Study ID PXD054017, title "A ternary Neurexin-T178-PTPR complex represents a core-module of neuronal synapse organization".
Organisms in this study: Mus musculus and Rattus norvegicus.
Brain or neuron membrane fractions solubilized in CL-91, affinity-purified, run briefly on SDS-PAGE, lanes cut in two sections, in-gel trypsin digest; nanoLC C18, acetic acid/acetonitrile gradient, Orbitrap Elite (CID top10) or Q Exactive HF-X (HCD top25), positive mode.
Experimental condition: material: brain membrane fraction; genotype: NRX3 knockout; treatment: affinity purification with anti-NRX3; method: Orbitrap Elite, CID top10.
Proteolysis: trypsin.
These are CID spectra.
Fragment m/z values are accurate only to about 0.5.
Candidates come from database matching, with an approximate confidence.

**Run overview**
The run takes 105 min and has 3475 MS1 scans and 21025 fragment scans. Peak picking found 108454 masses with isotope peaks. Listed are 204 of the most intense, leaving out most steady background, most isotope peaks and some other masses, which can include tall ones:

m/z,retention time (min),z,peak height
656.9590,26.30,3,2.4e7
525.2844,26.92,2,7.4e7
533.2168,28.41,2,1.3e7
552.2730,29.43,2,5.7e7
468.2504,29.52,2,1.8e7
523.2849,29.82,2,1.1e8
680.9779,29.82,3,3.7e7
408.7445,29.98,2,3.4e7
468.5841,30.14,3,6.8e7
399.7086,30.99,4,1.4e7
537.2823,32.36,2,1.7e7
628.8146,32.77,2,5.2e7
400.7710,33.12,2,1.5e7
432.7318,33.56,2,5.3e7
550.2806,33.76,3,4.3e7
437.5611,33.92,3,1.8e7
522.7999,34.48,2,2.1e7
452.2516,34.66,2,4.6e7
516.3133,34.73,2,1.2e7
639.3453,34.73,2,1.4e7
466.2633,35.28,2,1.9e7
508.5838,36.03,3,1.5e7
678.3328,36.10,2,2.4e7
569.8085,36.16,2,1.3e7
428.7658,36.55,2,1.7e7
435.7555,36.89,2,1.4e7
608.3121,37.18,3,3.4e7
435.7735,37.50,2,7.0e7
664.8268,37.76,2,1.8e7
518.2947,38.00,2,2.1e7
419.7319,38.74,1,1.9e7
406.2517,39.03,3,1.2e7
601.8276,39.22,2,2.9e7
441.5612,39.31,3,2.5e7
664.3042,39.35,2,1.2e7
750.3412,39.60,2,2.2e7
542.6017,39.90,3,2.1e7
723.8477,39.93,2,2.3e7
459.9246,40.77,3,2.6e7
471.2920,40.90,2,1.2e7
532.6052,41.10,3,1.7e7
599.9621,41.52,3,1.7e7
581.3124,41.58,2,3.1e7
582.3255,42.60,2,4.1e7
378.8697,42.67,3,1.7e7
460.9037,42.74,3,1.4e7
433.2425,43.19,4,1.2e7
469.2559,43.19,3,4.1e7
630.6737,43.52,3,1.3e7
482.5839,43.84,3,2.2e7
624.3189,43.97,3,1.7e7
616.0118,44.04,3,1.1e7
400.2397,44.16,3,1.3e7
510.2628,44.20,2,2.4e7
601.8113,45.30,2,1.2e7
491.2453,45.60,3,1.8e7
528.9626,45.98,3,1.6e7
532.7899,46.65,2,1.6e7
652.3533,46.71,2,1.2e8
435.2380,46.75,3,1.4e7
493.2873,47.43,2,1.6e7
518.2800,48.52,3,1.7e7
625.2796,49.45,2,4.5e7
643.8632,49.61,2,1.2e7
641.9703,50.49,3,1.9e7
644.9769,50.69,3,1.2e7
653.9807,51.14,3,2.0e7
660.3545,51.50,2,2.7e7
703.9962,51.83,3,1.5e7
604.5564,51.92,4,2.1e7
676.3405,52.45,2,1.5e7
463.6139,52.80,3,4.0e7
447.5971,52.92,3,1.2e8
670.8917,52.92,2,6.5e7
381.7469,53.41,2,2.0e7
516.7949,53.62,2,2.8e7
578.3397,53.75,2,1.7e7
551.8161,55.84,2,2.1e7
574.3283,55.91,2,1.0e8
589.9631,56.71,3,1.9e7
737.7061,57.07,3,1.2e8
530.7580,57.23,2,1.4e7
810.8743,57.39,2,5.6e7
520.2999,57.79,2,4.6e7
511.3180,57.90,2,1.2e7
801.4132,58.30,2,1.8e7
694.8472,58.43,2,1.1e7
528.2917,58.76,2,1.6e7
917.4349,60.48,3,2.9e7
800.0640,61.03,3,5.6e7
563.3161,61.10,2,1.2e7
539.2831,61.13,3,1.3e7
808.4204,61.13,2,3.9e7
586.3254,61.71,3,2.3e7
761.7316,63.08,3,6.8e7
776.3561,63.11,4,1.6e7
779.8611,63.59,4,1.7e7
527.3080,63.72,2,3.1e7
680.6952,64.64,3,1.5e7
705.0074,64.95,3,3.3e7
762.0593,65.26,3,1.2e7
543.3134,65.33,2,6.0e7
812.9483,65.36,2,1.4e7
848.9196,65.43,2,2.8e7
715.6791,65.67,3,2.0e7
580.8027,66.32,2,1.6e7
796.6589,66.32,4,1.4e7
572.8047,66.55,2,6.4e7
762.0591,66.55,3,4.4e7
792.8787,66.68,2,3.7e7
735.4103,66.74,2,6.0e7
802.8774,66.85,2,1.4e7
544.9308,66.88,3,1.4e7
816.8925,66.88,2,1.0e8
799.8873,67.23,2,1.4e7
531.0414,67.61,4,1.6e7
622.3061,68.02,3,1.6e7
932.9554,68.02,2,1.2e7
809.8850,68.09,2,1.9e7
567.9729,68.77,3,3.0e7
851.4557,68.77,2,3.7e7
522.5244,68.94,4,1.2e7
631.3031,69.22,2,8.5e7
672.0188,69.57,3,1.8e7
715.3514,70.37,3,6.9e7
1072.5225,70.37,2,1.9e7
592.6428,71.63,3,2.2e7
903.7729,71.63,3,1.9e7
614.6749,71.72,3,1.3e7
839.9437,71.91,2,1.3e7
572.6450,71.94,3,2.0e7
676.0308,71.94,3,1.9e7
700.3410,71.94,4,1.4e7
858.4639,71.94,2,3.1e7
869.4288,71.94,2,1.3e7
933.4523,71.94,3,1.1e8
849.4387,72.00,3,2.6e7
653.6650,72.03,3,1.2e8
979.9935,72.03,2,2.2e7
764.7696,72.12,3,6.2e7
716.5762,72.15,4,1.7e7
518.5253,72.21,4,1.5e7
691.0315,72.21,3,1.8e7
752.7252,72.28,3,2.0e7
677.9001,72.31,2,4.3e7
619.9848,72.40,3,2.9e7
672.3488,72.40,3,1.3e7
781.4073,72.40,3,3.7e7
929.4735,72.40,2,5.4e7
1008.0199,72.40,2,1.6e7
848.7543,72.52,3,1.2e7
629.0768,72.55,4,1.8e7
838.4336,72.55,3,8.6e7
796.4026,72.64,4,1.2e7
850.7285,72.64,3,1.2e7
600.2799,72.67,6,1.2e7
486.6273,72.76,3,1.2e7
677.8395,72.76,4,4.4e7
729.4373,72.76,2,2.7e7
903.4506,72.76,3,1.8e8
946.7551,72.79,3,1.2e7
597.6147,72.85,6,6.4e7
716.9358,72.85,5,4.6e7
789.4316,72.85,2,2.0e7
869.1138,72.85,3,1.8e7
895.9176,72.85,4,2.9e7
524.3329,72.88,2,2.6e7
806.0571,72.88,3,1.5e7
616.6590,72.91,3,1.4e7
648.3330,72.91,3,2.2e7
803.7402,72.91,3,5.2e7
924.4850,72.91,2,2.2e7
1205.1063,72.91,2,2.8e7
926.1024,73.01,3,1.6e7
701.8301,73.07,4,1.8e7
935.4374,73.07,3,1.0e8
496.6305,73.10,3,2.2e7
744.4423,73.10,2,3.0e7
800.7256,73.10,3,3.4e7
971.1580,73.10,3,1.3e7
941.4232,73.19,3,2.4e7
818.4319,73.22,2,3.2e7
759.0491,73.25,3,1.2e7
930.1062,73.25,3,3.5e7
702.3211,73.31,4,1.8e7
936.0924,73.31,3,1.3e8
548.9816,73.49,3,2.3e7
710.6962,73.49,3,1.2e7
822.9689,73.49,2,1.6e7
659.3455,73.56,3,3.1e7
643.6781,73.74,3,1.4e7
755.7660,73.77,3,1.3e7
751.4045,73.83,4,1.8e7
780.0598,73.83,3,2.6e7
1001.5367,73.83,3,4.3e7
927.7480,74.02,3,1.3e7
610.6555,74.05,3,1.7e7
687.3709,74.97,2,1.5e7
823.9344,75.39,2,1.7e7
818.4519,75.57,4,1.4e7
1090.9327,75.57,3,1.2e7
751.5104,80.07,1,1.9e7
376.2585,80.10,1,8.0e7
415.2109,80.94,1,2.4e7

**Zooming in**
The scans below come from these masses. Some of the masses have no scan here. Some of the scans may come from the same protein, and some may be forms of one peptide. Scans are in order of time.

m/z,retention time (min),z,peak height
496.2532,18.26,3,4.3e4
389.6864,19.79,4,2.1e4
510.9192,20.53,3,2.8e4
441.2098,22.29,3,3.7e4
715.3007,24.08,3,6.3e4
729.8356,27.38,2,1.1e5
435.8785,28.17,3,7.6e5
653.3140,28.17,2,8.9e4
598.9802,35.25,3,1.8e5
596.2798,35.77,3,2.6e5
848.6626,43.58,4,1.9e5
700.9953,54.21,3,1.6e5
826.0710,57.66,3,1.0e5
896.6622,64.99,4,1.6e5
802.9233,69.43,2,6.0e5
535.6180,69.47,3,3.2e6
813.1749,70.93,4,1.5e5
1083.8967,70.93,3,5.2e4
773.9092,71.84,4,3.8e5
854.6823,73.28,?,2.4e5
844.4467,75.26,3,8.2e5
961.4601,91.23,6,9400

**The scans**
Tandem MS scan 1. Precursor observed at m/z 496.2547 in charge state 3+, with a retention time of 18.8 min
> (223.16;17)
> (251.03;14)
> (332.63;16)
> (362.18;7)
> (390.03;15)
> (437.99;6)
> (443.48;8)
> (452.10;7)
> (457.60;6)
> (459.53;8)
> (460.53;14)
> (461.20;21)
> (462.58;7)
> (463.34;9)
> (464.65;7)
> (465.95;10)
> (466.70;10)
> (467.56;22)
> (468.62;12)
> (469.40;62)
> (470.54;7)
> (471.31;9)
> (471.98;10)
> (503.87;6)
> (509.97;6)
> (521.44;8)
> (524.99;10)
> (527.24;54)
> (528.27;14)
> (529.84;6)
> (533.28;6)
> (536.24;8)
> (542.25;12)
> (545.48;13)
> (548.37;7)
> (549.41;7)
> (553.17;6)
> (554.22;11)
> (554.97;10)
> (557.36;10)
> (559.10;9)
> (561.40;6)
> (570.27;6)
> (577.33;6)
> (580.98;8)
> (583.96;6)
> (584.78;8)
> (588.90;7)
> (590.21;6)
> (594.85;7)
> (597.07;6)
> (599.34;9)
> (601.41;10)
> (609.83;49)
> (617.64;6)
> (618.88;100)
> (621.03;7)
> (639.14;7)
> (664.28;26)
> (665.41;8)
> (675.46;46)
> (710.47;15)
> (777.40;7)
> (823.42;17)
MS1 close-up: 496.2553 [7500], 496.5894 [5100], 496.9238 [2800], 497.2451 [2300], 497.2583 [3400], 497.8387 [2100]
Labelled peaks:
ion	m/z
a2	223.16
b2	251.03
y5^2+	332.63
b3-18	362.18
y3	390.03
y8^2+	460.53
y9^2+	503.87
y4	527.24
y4 isotope	528.27
y10^2+	554.22
y11-18^2+	609.83
y11^2+	618.88
b6	639.14
y5	664.28
y5 isotope	665.41
y12^2+	675.46
b7	710.47
y6	777.40
b8	823.42
Proposed sequence: HIETSAALHHNTR
Certainty: 99%
Also possible: none
Source protein: GTP-binding protein REM 2 (Rem2, Q8VEL9, Mus musculus)

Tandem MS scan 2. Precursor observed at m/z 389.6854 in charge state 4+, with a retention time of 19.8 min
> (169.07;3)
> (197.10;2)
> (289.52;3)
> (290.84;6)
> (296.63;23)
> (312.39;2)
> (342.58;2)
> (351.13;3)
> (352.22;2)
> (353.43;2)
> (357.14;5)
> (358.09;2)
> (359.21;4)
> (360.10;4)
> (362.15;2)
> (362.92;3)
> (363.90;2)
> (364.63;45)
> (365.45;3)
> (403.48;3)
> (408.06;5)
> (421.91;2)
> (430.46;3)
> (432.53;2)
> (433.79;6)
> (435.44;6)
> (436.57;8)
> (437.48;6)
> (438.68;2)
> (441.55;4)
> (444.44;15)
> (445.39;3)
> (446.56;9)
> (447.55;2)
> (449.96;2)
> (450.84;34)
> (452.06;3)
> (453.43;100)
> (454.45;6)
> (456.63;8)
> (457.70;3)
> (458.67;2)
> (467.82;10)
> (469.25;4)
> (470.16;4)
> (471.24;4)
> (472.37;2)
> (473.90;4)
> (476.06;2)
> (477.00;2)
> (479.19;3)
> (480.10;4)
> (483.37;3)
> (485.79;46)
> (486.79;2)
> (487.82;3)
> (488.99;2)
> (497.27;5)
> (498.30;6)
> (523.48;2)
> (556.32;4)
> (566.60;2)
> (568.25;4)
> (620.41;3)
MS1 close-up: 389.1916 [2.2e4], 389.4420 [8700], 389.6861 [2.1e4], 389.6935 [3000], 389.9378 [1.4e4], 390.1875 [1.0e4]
Labelled peaks: nothing assigned
Proposed sequence: no reliable match

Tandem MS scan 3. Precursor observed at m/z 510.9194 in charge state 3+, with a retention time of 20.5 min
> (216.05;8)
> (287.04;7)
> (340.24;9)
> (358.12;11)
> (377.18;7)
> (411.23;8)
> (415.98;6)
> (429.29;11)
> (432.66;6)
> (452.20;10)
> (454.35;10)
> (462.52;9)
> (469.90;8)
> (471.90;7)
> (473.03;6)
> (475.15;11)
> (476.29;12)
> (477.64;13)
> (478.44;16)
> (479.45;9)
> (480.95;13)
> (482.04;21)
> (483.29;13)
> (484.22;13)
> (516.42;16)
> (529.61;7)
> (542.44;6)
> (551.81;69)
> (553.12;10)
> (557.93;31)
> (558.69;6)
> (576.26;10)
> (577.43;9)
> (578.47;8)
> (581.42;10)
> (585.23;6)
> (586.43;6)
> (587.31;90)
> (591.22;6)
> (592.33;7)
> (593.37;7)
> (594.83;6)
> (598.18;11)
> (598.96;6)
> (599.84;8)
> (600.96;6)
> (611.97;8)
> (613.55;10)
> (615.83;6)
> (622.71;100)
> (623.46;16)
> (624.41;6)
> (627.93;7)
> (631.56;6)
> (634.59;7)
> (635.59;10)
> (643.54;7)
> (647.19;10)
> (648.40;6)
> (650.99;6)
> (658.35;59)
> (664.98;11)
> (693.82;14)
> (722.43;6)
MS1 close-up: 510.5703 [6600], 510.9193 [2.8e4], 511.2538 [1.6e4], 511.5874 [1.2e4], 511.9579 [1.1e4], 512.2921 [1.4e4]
Labelled peaks:
ion	m/z
b3	216.05
b4	287.04
b5-18	340.24
b5	358.12
b6-18	411.23
b6	429.29
y10^2+	452.20
b13^2+	478.44
y12^2+	516.42
y13^2+	551.81
y6	576.26
y14^2+	587.31
y15^2+	622.71
y16^2+	658.35
y17^2+	693.82
y18^2+	722.43
Proposed sequence: SGAAAAAGAGGGRPGSGMK
Certainty: 99%
Also possible: none
Source protein: Potassium voltage-gated channel subfamily KQT member 5 (Kcnq5, Q9JK45, Mus musculus)

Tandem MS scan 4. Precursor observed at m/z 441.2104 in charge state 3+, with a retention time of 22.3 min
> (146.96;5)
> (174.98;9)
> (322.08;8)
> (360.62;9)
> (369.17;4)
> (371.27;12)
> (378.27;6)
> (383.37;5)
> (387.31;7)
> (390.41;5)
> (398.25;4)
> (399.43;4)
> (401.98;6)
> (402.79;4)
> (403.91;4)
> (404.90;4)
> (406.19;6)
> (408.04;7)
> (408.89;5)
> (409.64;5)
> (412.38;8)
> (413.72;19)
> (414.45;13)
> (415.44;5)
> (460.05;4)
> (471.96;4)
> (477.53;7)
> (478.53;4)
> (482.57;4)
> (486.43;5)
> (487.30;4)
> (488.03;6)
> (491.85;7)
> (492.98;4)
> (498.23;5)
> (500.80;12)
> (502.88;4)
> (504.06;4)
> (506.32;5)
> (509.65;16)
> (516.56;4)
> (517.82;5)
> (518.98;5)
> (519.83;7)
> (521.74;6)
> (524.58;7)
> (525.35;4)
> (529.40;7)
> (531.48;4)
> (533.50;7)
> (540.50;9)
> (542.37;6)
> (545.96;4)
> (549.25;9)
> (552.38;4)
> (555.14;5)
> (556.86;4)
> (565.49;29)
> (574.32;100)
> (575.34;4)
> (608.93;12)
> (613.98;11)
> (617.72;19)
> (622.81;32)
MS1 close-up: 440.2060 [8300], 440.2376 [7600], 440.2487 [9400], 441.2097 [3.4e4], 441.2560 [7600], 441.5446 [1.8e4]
Labelled peaks:
ion	m/z
y1 or b2	174.98
y2	322.08
y10^3+	412.38
b4	460.05
b9^2+ or y8-18^2+	500.80
y8^2+	509.65
y4	549.25
y9^2+ or b10^2+	574.32
y10-18^2+	608.93
y10^2+	617.72
Proposed sequence: SSERPDTNLM[+15.9949]R
Certainty: 99%
Also possible: none
Source protein: Regulating synaptic membrane exocytosis 2 (Rims2, D9HP81, Mus musculus)

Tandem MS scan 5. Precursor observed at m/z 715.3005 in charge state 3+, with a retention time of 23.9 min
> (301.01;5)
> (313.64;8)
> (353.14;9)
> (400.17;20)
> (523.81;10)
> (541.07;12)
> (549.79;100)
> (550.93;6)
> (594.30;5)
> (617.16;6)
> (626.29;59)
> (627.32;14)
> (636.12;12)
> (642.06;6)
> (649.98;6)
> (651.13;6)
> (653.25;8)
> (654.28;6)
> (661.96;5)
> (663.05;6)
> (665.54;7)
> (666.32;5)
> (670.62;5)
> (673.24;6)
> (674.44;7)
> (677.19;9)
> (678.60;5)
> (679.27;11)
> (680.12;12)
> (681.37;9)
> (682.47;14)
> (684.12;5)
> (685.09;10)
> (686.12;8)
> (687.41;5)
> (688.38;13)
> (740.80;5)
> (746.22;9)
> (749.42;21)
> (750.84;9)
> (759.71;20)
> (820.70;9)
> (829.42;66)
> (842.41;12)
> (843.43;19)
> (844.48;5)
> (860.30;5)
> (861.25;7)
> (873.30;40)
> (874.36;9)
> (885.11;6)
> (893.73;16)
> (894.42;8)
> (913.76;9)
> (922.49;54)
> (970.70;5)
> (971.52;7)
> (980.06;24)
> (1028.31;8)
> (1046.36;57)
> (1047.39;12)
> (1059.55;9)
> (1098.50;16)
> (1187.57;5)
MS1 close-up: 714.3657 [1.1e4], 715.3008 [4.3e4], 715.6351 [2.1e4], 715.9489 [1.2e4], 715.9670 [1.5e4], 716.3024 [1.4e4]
Labelled peaks:
ion	m/z
b4	301.01
y6^2+	313.64
y4	400.17
b11^2+	523.81
y10^2+	549.79
y6	626.29
y6 isotope	627.32
b13^2+	636.12
y14^2+	749.42
b15-18^2+	750.84
b15^2+	759.71
y15^2+	829.42
b9	860.30
y8	873.30
y8 isotope	874.36
y16^2+	893.73
y17^2+	922.49
y18^2+	980.06
b11-18	1028.31
b11	1046.36
b11 isotope	1047.39
y10	1098.50
Proposed sequence: GGAN[+0.9840]GEC[+57.0215]GRGEPQC[+57.0215]SPEGPAR
Certainty: 98%
Also possible: none
Source protein: Potassium/sodium hyperpolarization-activated cyclic nucleotide-gated channel 2 (Hcn2, O88703, Mus musculus)

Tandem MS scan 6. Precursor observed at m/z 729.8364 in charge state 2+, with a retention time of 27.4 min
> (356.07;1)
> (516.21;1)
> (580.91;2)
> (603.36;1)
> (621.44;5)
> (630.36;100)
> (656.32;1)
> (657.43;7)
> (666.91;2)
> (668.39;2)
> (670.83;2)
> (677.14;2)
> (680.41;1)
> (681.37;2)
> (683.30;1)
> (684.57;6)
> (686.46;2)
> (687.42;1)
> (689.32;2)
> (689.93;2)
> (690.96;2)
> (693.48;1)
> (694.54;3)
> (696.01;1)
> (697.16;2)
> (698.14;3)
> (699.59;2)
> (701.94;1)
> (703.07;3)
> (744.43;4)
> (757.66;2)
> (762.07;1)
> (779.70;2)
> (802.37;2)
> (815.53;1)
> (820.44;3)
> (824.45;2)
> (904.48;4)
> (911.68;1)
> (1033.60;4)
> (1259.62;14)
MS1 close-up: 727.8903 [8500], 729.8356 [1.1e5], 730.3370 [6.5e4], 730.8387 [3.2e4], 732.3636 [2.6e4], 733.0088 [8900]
Labelled peaks:
ion	m/z
y11-18^2+	621.44
y11^2+	630.36
y6	657.43
y12^2+	694.54
y7	744.43
b7	802.37
y8	904.48
y9	1033.60
y11	1259.62
Proposed sequence: AQPEEC[+57.0215]SPSGLQR
Certainty: 99%
Also possible: none
Source protein: Voltage-gated inwardly rectifying potassium channel KCNH7 (Kcnh7, Q9ER47, Mus musculus)

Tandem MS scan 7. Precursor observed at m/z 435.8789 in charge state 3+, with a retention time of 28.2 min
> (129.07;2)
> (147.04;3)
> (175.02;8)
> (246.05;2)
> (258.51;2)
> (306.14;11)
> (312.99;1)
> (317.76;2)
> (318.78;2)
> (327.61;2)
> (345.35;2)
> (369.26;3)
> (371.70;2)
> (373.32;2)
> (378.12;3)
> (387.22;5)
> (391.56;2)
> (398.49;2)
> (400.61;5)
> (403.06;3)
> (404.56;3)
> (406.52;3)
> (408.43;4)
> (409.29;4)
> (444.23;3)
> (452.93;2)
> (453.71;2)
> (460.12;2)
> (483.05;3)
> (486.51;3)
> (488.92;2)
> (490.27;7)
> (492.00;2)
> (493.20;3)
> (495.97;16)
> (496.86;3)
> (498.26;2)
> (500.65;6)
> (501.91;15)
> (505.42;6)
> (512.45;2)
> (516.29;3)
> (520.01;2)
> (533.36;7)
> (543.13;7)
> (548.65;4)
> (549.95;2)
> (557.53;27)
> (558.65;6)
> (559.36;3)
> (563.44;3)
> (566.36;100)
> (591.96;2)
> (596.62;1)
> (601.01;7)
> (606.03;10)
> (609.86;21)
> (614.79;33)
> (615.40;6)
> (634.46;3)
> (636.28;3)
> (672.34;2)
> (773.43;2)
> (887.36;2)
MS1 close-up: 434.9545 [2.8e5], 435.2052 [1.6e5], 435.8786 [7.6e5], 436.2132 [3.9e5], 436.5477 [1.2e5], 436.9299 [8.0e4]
Against scan 4, this peptide measures about 15.99 Da lighter. The peaks in common include scan 4's b4. Moved by the same mass, divided by the ion's charge: that scan's y2 to 306.14, y4 to 533.36, y8^2+ to 501.91, y10^2+ to 609.86.
Labelled peaks:
ion	m/z
a2	147.04
y1 or b2	175.02
y2	306.14
b7^2+	387.22
b8^2+	444.23
b4	460.12
y8^2+	501.91
y4	533.36
y9^2+ or b10^2+	566.36
y10^2+	609.86
y5	634.46
b6	672.34
b8	887.36
Proposed sequence: SSERPDTNLMR
Certainty: 99%
Also possible: none
Source protein: Regulating synaptic membrane exocytosis 2 (Rims2, D9HP81, Mus musculus)

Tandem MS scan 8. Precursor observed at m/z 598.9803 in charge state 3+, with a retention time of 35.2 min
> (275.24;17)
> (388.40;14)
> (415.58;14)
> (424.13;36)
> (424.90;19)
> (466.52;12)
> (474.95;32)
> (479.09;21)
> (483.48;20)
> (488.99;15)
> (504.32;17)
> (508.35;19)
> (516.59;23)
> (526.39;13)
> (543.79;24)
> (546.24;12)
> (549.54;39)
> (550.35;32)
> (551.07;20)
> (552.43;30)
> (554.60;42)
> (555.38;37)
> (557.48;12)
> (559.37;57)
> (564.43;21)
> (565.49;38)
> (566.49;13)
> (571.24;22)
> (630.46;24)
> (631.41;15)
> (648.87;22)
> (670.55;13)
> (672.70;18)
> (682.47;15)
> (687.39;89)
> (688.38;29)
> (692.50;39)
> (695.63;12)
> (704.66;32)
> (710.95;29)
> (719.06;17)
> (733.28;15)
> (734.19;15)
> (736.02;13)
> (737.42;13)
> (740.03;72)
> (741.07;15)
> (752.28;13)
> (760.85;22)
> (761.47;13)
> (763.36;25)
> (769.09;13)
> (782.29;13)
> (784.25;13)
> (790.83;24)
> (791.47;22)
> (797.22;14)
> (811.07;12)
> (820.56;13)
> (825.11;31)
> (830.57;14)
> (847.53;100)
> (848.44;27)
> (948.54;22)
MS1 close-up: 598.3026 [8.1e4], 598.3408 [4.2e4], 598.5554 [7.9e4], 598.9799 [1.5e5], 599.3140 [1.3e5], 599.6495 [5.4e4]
Labelled peaks: nothing assigned
Proposed sequence: no peptide assigned

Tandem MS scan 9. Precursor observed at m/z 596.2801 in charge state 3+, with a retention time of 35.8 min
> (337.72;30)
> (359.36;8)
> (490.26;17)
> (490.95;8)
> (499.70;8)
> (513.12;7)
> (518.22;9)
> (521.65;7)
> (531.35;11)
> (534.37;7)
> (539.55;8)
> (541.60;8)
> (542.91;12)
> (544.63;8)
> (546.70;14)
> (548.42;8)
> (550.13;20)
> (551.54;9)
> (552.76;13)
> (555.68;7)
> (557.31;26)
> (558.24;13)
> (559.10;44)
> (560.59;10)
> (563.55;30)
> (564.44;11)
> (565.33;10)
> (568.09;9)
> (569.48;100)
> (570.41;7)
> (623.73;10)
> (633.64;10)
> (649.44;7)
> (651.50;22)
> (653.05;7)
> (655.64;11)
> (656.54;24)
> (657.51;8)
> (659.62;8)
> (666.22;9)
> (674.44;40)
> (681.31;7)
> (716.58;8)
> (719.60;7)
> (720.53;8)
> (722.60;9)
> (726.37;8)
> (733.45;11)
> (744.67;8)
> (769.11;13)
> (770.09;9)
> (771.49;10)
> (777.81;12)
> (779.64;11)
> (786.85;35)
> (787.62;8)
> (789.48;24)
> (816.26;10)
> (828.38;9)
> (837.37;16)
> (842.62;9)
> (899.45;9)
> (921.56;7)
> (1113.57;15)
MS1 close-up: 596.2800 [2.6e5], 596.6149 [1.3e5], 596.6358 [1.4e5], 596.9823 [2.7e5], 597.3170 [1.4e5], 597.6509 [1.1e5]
Labelled peaks:
ion	m/z
y6^2+	337.72
y3	359.36
y4	490.26
b9-18^2+	490.95
b5-18	534.37
b10-18^2+	548.42
b10^2+	557.31
b12^2+	649.44
y6	674.44
b6	681.31
b14^2+ or y7-18	771.49
y14^2+	786.85
y7	789.48
y15^2+	837.37
b10	1113.57
Proposed sequence: ITAEHETTDDPSMLAR
Certainty: 99%
Also possible: none
Source protein: Potassium voltage-gated channel subfamily KQT member 5 (Kcnq5, Q9JK45, Mus musculus)

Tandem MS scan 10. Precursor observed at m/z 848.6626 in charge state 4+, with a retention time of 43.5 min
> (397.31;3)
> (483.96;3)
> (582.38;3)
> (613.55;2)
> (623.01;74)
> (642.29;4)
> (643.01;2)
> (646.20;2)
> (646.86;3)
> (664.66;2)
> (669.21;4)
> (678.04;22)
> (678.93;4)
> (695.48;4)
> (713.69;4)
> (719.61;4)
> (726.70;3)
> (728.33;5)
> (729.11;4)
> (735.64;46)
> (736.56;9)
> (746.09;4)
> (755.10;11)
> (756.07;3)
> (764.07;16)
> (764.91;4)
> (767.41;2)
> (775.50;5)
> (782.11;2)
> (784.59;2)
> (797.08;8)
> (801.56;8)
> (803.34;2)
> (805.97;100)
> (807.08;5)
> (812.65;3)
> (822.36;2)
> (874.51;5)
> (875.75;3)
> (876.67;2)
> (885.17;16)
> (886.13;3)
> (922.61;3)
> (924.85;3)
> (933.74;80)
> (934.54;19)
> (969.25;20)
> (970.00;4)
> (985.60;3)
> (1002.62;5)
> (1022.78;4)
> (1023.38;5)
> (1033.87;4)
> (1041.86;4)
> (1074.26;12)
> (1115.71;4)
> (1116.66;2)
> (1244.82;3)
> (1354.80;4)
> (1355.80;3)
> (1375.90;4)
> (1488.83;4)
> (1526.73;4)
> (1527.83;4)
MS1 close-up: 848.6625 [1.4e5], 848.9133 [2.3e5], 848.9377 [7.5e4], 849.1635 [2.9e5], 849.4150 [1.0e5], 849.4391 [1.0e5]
Labelled peaks: nothing assigned
Proposed sequence: no peptide assigned

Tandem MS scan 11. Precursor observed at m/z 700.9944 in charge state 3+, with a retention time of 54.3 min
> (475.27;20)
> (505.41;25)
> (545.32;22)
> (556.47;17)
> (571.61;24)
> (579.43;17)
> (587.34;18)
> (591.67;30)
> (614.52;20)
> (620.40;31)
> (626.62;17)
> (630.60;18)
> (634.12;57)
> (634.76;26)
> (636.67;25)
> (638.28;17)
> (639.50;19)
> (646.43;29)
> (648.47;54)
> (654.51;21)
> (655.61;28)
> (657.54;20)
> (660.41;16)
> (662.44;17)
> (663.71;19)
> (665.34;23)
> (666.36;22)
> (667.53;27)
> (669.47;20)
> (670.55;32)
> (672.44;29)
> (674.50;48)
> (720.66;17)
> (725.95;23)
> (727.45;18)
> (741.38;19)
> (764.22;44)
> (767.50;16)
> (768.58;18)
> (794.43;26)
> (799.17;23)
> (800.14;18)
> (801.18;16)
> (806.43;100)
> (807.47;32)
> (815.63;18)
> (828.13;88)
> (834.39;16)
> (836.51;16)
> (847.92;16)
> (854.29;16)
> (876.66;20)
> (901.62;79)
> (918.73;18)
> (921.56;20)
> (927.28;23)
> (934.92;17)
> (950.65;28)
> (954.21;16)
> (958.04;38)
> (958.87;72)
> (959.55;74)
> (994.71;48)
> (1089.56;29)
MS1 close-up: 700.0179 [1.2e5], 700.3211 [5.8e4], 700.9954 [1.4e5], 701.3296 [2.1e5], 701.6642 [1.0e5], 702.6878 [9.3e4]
Labelled peaks:
ion	m/z
y5	505.41
b10^2+	591.67
y6	620.40
b11^2+	648.47
y12^2+	725.95
b12^2+	741.38
y7	806.43
y7 isotope	807.47
y14^2+	828.13
y15^2+	901.62
y16^2+	958.87
y17^2+	994.71
Proposed sequence: IADFGM[+15.9949]C[+57.0215]KENIWDGVTTK
Certainty: 99%
Also possible: none
Source protein: Protein kinase C beta type (Prkcb, P68404, Mus musculus)

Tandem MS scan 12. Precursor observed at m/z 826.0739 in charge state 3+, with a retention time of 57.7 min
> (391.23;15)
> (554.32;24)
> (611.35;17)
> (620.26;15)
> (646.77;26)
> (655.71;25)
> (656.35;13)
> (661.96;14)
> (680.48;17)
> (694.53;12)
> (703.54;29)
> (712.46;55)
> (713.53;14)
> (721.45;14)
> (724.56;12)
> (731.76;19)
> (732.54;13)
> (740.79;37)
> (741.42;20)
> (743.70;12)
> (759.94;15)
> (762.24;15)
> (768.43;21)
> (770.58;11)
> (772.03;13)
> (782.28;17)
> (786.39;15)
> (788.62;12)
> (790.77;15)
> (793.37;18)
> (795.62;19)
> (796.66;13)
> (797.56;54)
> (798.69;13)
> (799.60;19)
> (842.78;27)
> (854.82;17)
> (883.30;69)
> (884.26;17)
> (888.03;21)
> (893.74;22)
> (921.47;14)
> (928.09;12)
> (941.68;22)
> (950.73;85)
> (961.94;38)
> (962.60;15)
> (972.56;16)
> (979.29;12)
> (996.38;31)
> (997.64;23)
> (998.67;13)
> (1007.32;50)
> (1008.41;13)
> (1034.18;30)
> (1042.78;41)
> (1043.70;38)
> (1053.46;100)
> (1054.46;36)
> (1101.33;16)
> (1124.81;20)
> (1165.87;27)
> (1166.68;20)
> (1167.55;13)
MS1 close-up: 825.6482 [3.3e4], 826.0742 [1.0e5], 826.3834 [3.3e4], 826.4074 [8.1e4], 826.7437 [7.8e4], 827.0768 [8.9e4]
Labelled peaks:
ion	m/z
y3	391.23
y4	554.32
b12^2+	620.26
b14^2+	712.46
b7	724.56
b15^2+	740.79
y6	768.43
b16^2+	797.56
y7	883.30
y7 isotope	884.26
b19^2+	961.94
y8	996.38
y9	1053.46
y9 isotope	1054.46
b21^2+	1101.33
b22^2+	1165.87
Proposed sequence: SSQPKPVIDADTALGIDDVYDEK
Certainty: 99%
Also possible: none
Source protein: Potassium voltage-gated channel subfamily KQT member 5 (Kcnq5, Q9JK45, Mus musculus)

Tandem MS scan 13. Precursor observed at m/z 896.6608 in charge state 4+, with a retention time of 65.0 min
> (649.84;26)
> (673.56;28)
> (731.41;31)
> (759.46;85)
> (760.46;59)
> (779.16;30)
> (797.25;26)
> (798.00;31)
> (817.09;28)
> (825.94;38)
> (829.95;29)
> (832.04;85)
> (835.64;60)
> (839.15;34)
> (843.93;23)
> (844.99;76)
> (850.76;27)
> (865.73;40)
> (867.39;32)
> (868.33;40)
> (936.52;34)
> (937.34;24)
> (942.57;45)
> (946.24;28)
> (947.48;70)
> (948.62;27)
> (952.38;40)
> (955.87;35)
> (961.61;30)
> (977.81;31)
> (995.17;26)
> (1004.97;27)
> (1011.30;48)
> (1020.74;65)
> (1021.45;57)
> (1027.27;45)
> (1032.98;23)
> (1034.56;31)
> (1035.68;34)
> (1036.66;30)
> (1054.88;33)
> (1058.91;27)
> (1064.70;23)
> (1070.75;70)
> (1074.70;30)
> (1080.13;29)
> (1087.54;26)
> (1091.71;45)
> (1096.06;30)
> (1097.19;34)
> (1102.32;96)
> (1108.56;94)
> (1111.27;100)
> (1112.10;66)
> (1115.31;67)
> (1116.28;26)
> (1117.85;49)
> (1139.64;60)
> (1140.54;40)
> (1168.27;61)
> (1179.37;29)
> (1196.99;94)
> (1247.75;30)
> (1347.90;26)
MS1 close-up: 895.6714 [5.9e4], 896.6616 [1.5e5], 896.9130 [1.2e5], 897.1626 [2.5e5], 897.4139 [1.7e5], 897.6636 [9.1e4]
Labelled peaks:
ion	m/z
y7	759.46
y18^2+ or b23^3+	850.76
b15^2+ or b26^3+	942.57
y9	947.48
y9 isotope	948.62
b28^3+	995.17
b16^2+	1011.30
b29^3+	1032.98
y10	1034.56
b17^2+	1054.88
y11	1091.71
b18^2+	1111.27
b19^2+	1139.64
b20^2+	1168.27
b21^2+	1196.99
b25^2+	1347.90
Proposed sequence: KEC[+57.0215]ENC[+57.0215]DC[+57.0215]LQGFQLTHSLGGGTGSGMGTLLIS[+27.9949]K
Certainty: 45%
Also possible: KEC[+57.0215]ENC[+57.0215]DC[+57.0215]LQGFQLTHSLGGGTGSGMGT[+27.9949]LLISK (confidence 35%)
Same sequence; the site is what is uncertain.
Source protein: Tubulin beta-3 chain (Tubb3, Q9ERD7, Mus musculus), if the peptide is right

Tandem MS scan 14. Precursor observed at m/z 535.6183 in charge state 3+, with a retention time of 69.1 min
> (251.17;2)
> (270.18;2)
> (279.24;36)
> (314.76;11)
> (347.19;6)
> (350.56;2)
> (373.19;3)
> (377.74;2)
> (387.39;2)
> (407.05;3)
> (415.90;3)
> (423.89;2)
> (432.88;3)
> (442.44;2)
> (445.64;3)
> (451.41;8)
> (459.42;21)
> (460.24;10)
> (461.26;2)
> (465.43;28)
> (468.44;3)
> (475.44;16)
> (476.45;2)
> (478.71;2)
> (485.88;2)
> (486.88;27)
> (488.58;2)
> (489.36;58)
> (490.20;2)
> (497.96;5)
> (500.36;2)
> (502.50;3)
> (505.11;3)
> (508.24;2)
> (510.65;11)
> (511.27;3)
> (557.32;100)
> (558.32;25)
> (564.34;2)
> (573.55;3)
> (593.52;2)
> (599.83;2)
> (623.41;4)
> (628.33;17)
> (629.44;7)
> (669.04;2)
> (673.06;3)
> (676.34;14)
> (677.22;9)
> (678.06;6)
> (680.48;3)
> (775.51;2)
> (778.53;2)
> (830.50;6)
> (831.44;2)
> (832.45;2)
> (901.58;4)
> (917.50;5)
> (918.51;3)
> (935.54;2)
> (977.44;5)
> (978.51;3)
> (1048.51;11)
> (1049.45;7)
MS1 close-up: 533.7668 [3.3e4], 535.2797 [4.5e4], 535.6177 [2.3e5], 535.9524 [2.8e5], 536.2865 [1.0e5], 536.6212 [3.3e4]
Labelled peaks:
ion	m/z
b2	251.17
y5^2+	279.24
y6^2+	314.76
y3	347.19
b7^2+	415.90
y4	460.24
y4 isotope	461.26
y9^2+	465.43
b8^2+	489.36
y5	557.32
y5 isotope	558.32
y6	628.33
y6 isotope	629.44
b5	676.34
b12^2+	680.48
y7	775.51
b7	830.50
b7 isotope	831.44
y8	832.45
b8	977.44
b8 isotope	978.51
b9	1048.51
b9 isotope	1049.45
Proposed sequence: LHFFMPGFAPLTAR
Certainty: 99%
Also possible: none
Source protein: Tubulin beta-3 chain (Tubb3, Q9ERD7, Mus musculus) (or a close relative)

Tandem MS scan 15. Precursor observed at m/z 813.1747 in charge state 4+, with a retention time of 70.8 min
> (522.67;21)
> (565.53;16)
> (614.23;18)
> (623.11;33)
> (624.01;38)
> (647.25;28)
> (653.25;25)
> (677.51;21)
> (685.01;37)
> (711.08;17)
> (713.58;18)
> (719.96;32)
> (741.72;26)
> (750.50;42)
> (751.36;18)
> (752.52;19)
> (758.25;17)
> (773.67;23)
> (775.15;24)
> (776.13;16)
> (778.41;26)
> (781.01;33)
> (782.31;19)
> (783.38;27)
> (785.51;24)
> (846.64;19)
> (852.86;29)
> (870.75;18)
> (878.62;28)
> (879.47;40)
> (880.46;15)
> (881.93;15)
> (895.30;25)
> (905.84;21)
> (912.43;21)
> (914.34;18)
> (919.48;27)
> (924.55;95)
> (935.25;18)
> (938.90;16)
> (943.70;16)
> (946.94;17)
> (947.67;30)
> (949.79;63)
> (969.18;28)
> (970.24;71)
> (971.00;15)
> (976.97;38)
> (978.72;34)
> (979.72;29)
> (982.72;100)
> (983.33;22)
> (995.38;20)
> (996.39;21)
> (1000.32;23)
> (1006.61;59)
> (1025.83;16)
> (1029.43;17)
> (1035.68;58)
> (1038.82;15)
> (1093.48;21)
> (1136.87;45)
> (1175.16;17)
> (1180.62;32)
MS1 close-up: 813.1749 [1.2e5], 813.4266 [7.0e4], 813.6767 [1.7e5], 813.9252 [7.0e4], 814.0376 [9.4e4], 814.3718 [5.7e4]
Labelled peaks:
ion	m/z
b11^2+	623.11
y6	677.51
b20^3+	719.96
b14^2+	750.50
y7	778.41
y8	879.47
y8 isotope	880.46
b26^3+	949.79
y9	978.72
b27^3+	982.72
b19^2+	1035.68
y10	1093.48
b21^2+	1136.87
y11	1180.62
Proposed sequence: HLSRPEPLLSNPTGLQESISDVTTC[+57.0215]LVASK
Certainty: 99%
Also possible: none
Source protein: Potassium voltage-gated channel subfamily KQT member 5 (Kcnq5, Q9JK45, Mus musculus)

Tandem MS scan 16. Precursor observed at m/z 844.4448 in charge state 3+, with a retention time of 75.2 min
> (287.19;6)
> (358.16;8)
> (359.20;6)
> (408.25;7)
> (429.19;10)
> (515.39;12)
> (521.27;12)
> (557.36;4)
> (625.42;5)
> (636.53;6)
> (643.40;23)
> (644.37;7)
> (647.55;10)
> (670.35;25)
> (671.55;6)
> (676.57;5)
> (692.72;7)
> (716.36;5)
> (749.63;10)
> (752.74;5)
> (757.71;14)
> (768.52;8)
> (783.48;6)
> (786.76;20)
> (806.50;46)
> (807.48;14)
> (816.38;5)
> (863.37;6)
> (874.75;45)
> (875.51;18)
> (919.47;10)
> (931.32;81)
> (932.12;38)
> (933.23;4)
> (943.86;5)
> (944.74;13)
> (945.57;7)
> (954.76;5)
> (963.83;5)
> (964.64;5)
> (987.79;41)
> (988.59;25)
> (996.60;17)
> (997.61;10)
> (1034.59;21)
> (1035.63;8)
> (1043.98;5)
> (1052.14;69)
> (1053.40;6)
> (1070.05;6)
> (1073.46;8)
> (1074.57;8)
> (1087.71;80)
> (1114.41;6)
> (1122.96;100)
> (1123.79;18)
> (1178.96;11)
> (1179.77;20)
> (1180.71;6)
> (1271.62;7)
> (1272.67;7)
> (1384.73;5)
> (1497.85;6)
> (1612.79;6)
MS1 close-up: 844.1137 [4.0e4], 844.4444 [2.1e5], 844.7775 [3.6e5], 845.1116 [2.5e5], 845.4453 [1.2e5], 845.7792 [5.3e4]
Labelled peaks:
ion	m/z
b4-18	408.25
y4	515.39
b5-18	521.27
y5-18	625.42
b11^2+	636.53
y5	643.40
y5 isotope	644.37
b13^2+	749.63
y12^2+	768.52
y6	806.50
y6 isotope	807.48
b15^2+	863.37
y7	919.47
b9	996.60
b9 isotope	997.61
y8	1034.59
y8 isotope	1035.63
b18^2+	1073.46
b19^2+	1122.96
b20^2+	1178.96
b11	1271.62
b11 isotope	1272.67
b12	1384.73
b13	1497.85
b14	1612.79
Proposed sequence: [-17.0265]-QVQSIESKLDC[+57.0215]LLDIYQQVLR
Certainty: 99%
Also possible: none
Source protein: Potassium voltage-gated channel subfamily KQT member 5 (Kcnq5, Q9JK45, Mus musculus)

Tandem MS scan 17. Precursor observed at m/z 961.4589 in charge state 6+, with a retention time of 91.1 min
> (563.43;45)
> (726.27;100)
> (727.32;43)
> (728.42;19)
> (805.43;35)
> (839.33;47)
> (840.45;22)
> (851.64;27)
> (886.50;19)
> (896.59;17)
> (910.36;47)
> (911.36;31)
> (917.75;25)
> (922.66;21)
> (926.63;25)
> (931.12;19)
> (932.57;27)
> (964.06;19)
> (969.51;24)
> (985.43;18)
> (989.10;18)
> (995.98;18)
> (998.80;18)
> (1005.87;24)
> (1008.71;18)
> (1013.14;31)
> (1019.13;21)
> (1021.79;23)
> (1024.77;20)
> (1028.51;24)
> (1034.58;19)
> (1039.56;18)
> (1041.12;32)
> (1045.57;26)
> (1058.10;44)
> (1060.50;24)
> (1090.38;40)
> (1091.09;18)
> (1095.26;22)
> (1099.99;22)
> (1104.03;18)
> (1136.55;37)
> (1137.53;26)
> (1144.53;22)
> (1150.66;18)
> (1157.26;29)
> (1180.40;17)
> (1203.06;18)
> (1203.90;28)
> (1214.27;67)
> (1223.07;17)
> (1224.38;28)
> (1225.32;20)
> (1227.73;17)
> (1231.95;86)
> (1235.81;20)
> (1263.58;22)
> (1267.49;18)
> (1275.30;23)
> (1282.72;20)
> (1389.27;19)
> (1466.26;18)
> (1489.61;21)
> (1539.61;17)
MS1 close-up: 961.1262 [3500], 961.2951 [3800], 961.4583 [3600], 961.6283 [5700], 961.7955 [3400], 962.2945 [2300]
Labelled peaks: nothing assigned
Proposed sequence: unassigned

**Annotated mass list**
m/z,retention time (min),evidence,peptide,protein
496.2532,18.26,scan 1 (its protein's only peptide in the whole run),HIETSAALHHNTR,Rem2 (rests on one peptide)
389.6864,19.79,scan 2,unassigned,-
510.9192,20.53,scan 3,SGAAAAAGAGGGRPGSGMK,Kcnq5
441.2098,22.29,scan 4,SSERPDTNLM[+15.9949]R,Rims2
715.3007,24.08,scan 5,GGAN[+0.9840]GEC[+57.0215]GRGEPQC[+57.0215]SPEGPAR,Hcn2
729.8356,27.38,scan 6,AQPEEC[+57.0215]SPSGLQR,Kcnh7
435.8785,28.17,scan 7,SSERPDTNLMR,Rims2
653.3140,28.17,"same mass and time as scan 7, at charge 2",SSERPDTNLMR,Rims2
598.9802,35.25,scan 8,unassigned,-
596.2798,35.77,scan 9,ITAEHETTDDPSMLAR,Kcnq5
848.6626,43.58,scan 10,unassigned,-
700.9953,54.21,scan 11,IADFGM[+15.9949]C[+57.0215]KENIWDGVTTK,Prkcb
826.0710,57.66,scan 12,SSQPKPVIDADTALGIDDVYDEK,Kcnq5
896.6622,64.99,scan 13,KEC[+57.0215]ENC[+57.0215]DC[+57.0215]LQGFQLTHSLGGGTGSGMGTLLIS[+27.9949]K (only a guess),"Tubb3, if the peptide is right"
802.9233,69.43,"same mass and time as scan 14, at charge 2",LHFFMPGFAPLTAR,Tubb3 (or a close relative)
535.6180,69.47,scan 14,LHFFMPGFAPLTAR,Tubb3 (or a close relative)
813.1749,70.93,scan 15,HLSRPEPLLSNPTGLQESISDVTTC[+57.0215]LVASK,Kcnq5
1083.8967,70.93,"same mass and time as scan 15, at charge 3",HLSRPEPLLSNPTGLQESISDVTTC[+57.0215]LVASK,Kcnq5
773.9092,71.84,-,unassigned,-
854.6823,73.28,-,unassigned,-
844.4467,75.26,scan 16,[-17.0265]-QVQSIESKLDC[+57.0215]LLDIYQQVLR,Kcnq5
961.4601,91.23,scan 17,unassigned,-

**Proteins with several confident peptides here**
- Scans 3, 9, 12, 15 and 16: 5 peptides of Potassium voltage-gated channel subfamily KQT member 5 (Kcnq5, Q9JK45, Mus musculus). These scans cover residues 20-38, 482-504, 591-606, 613-633 and 760-789 of its 933 residues.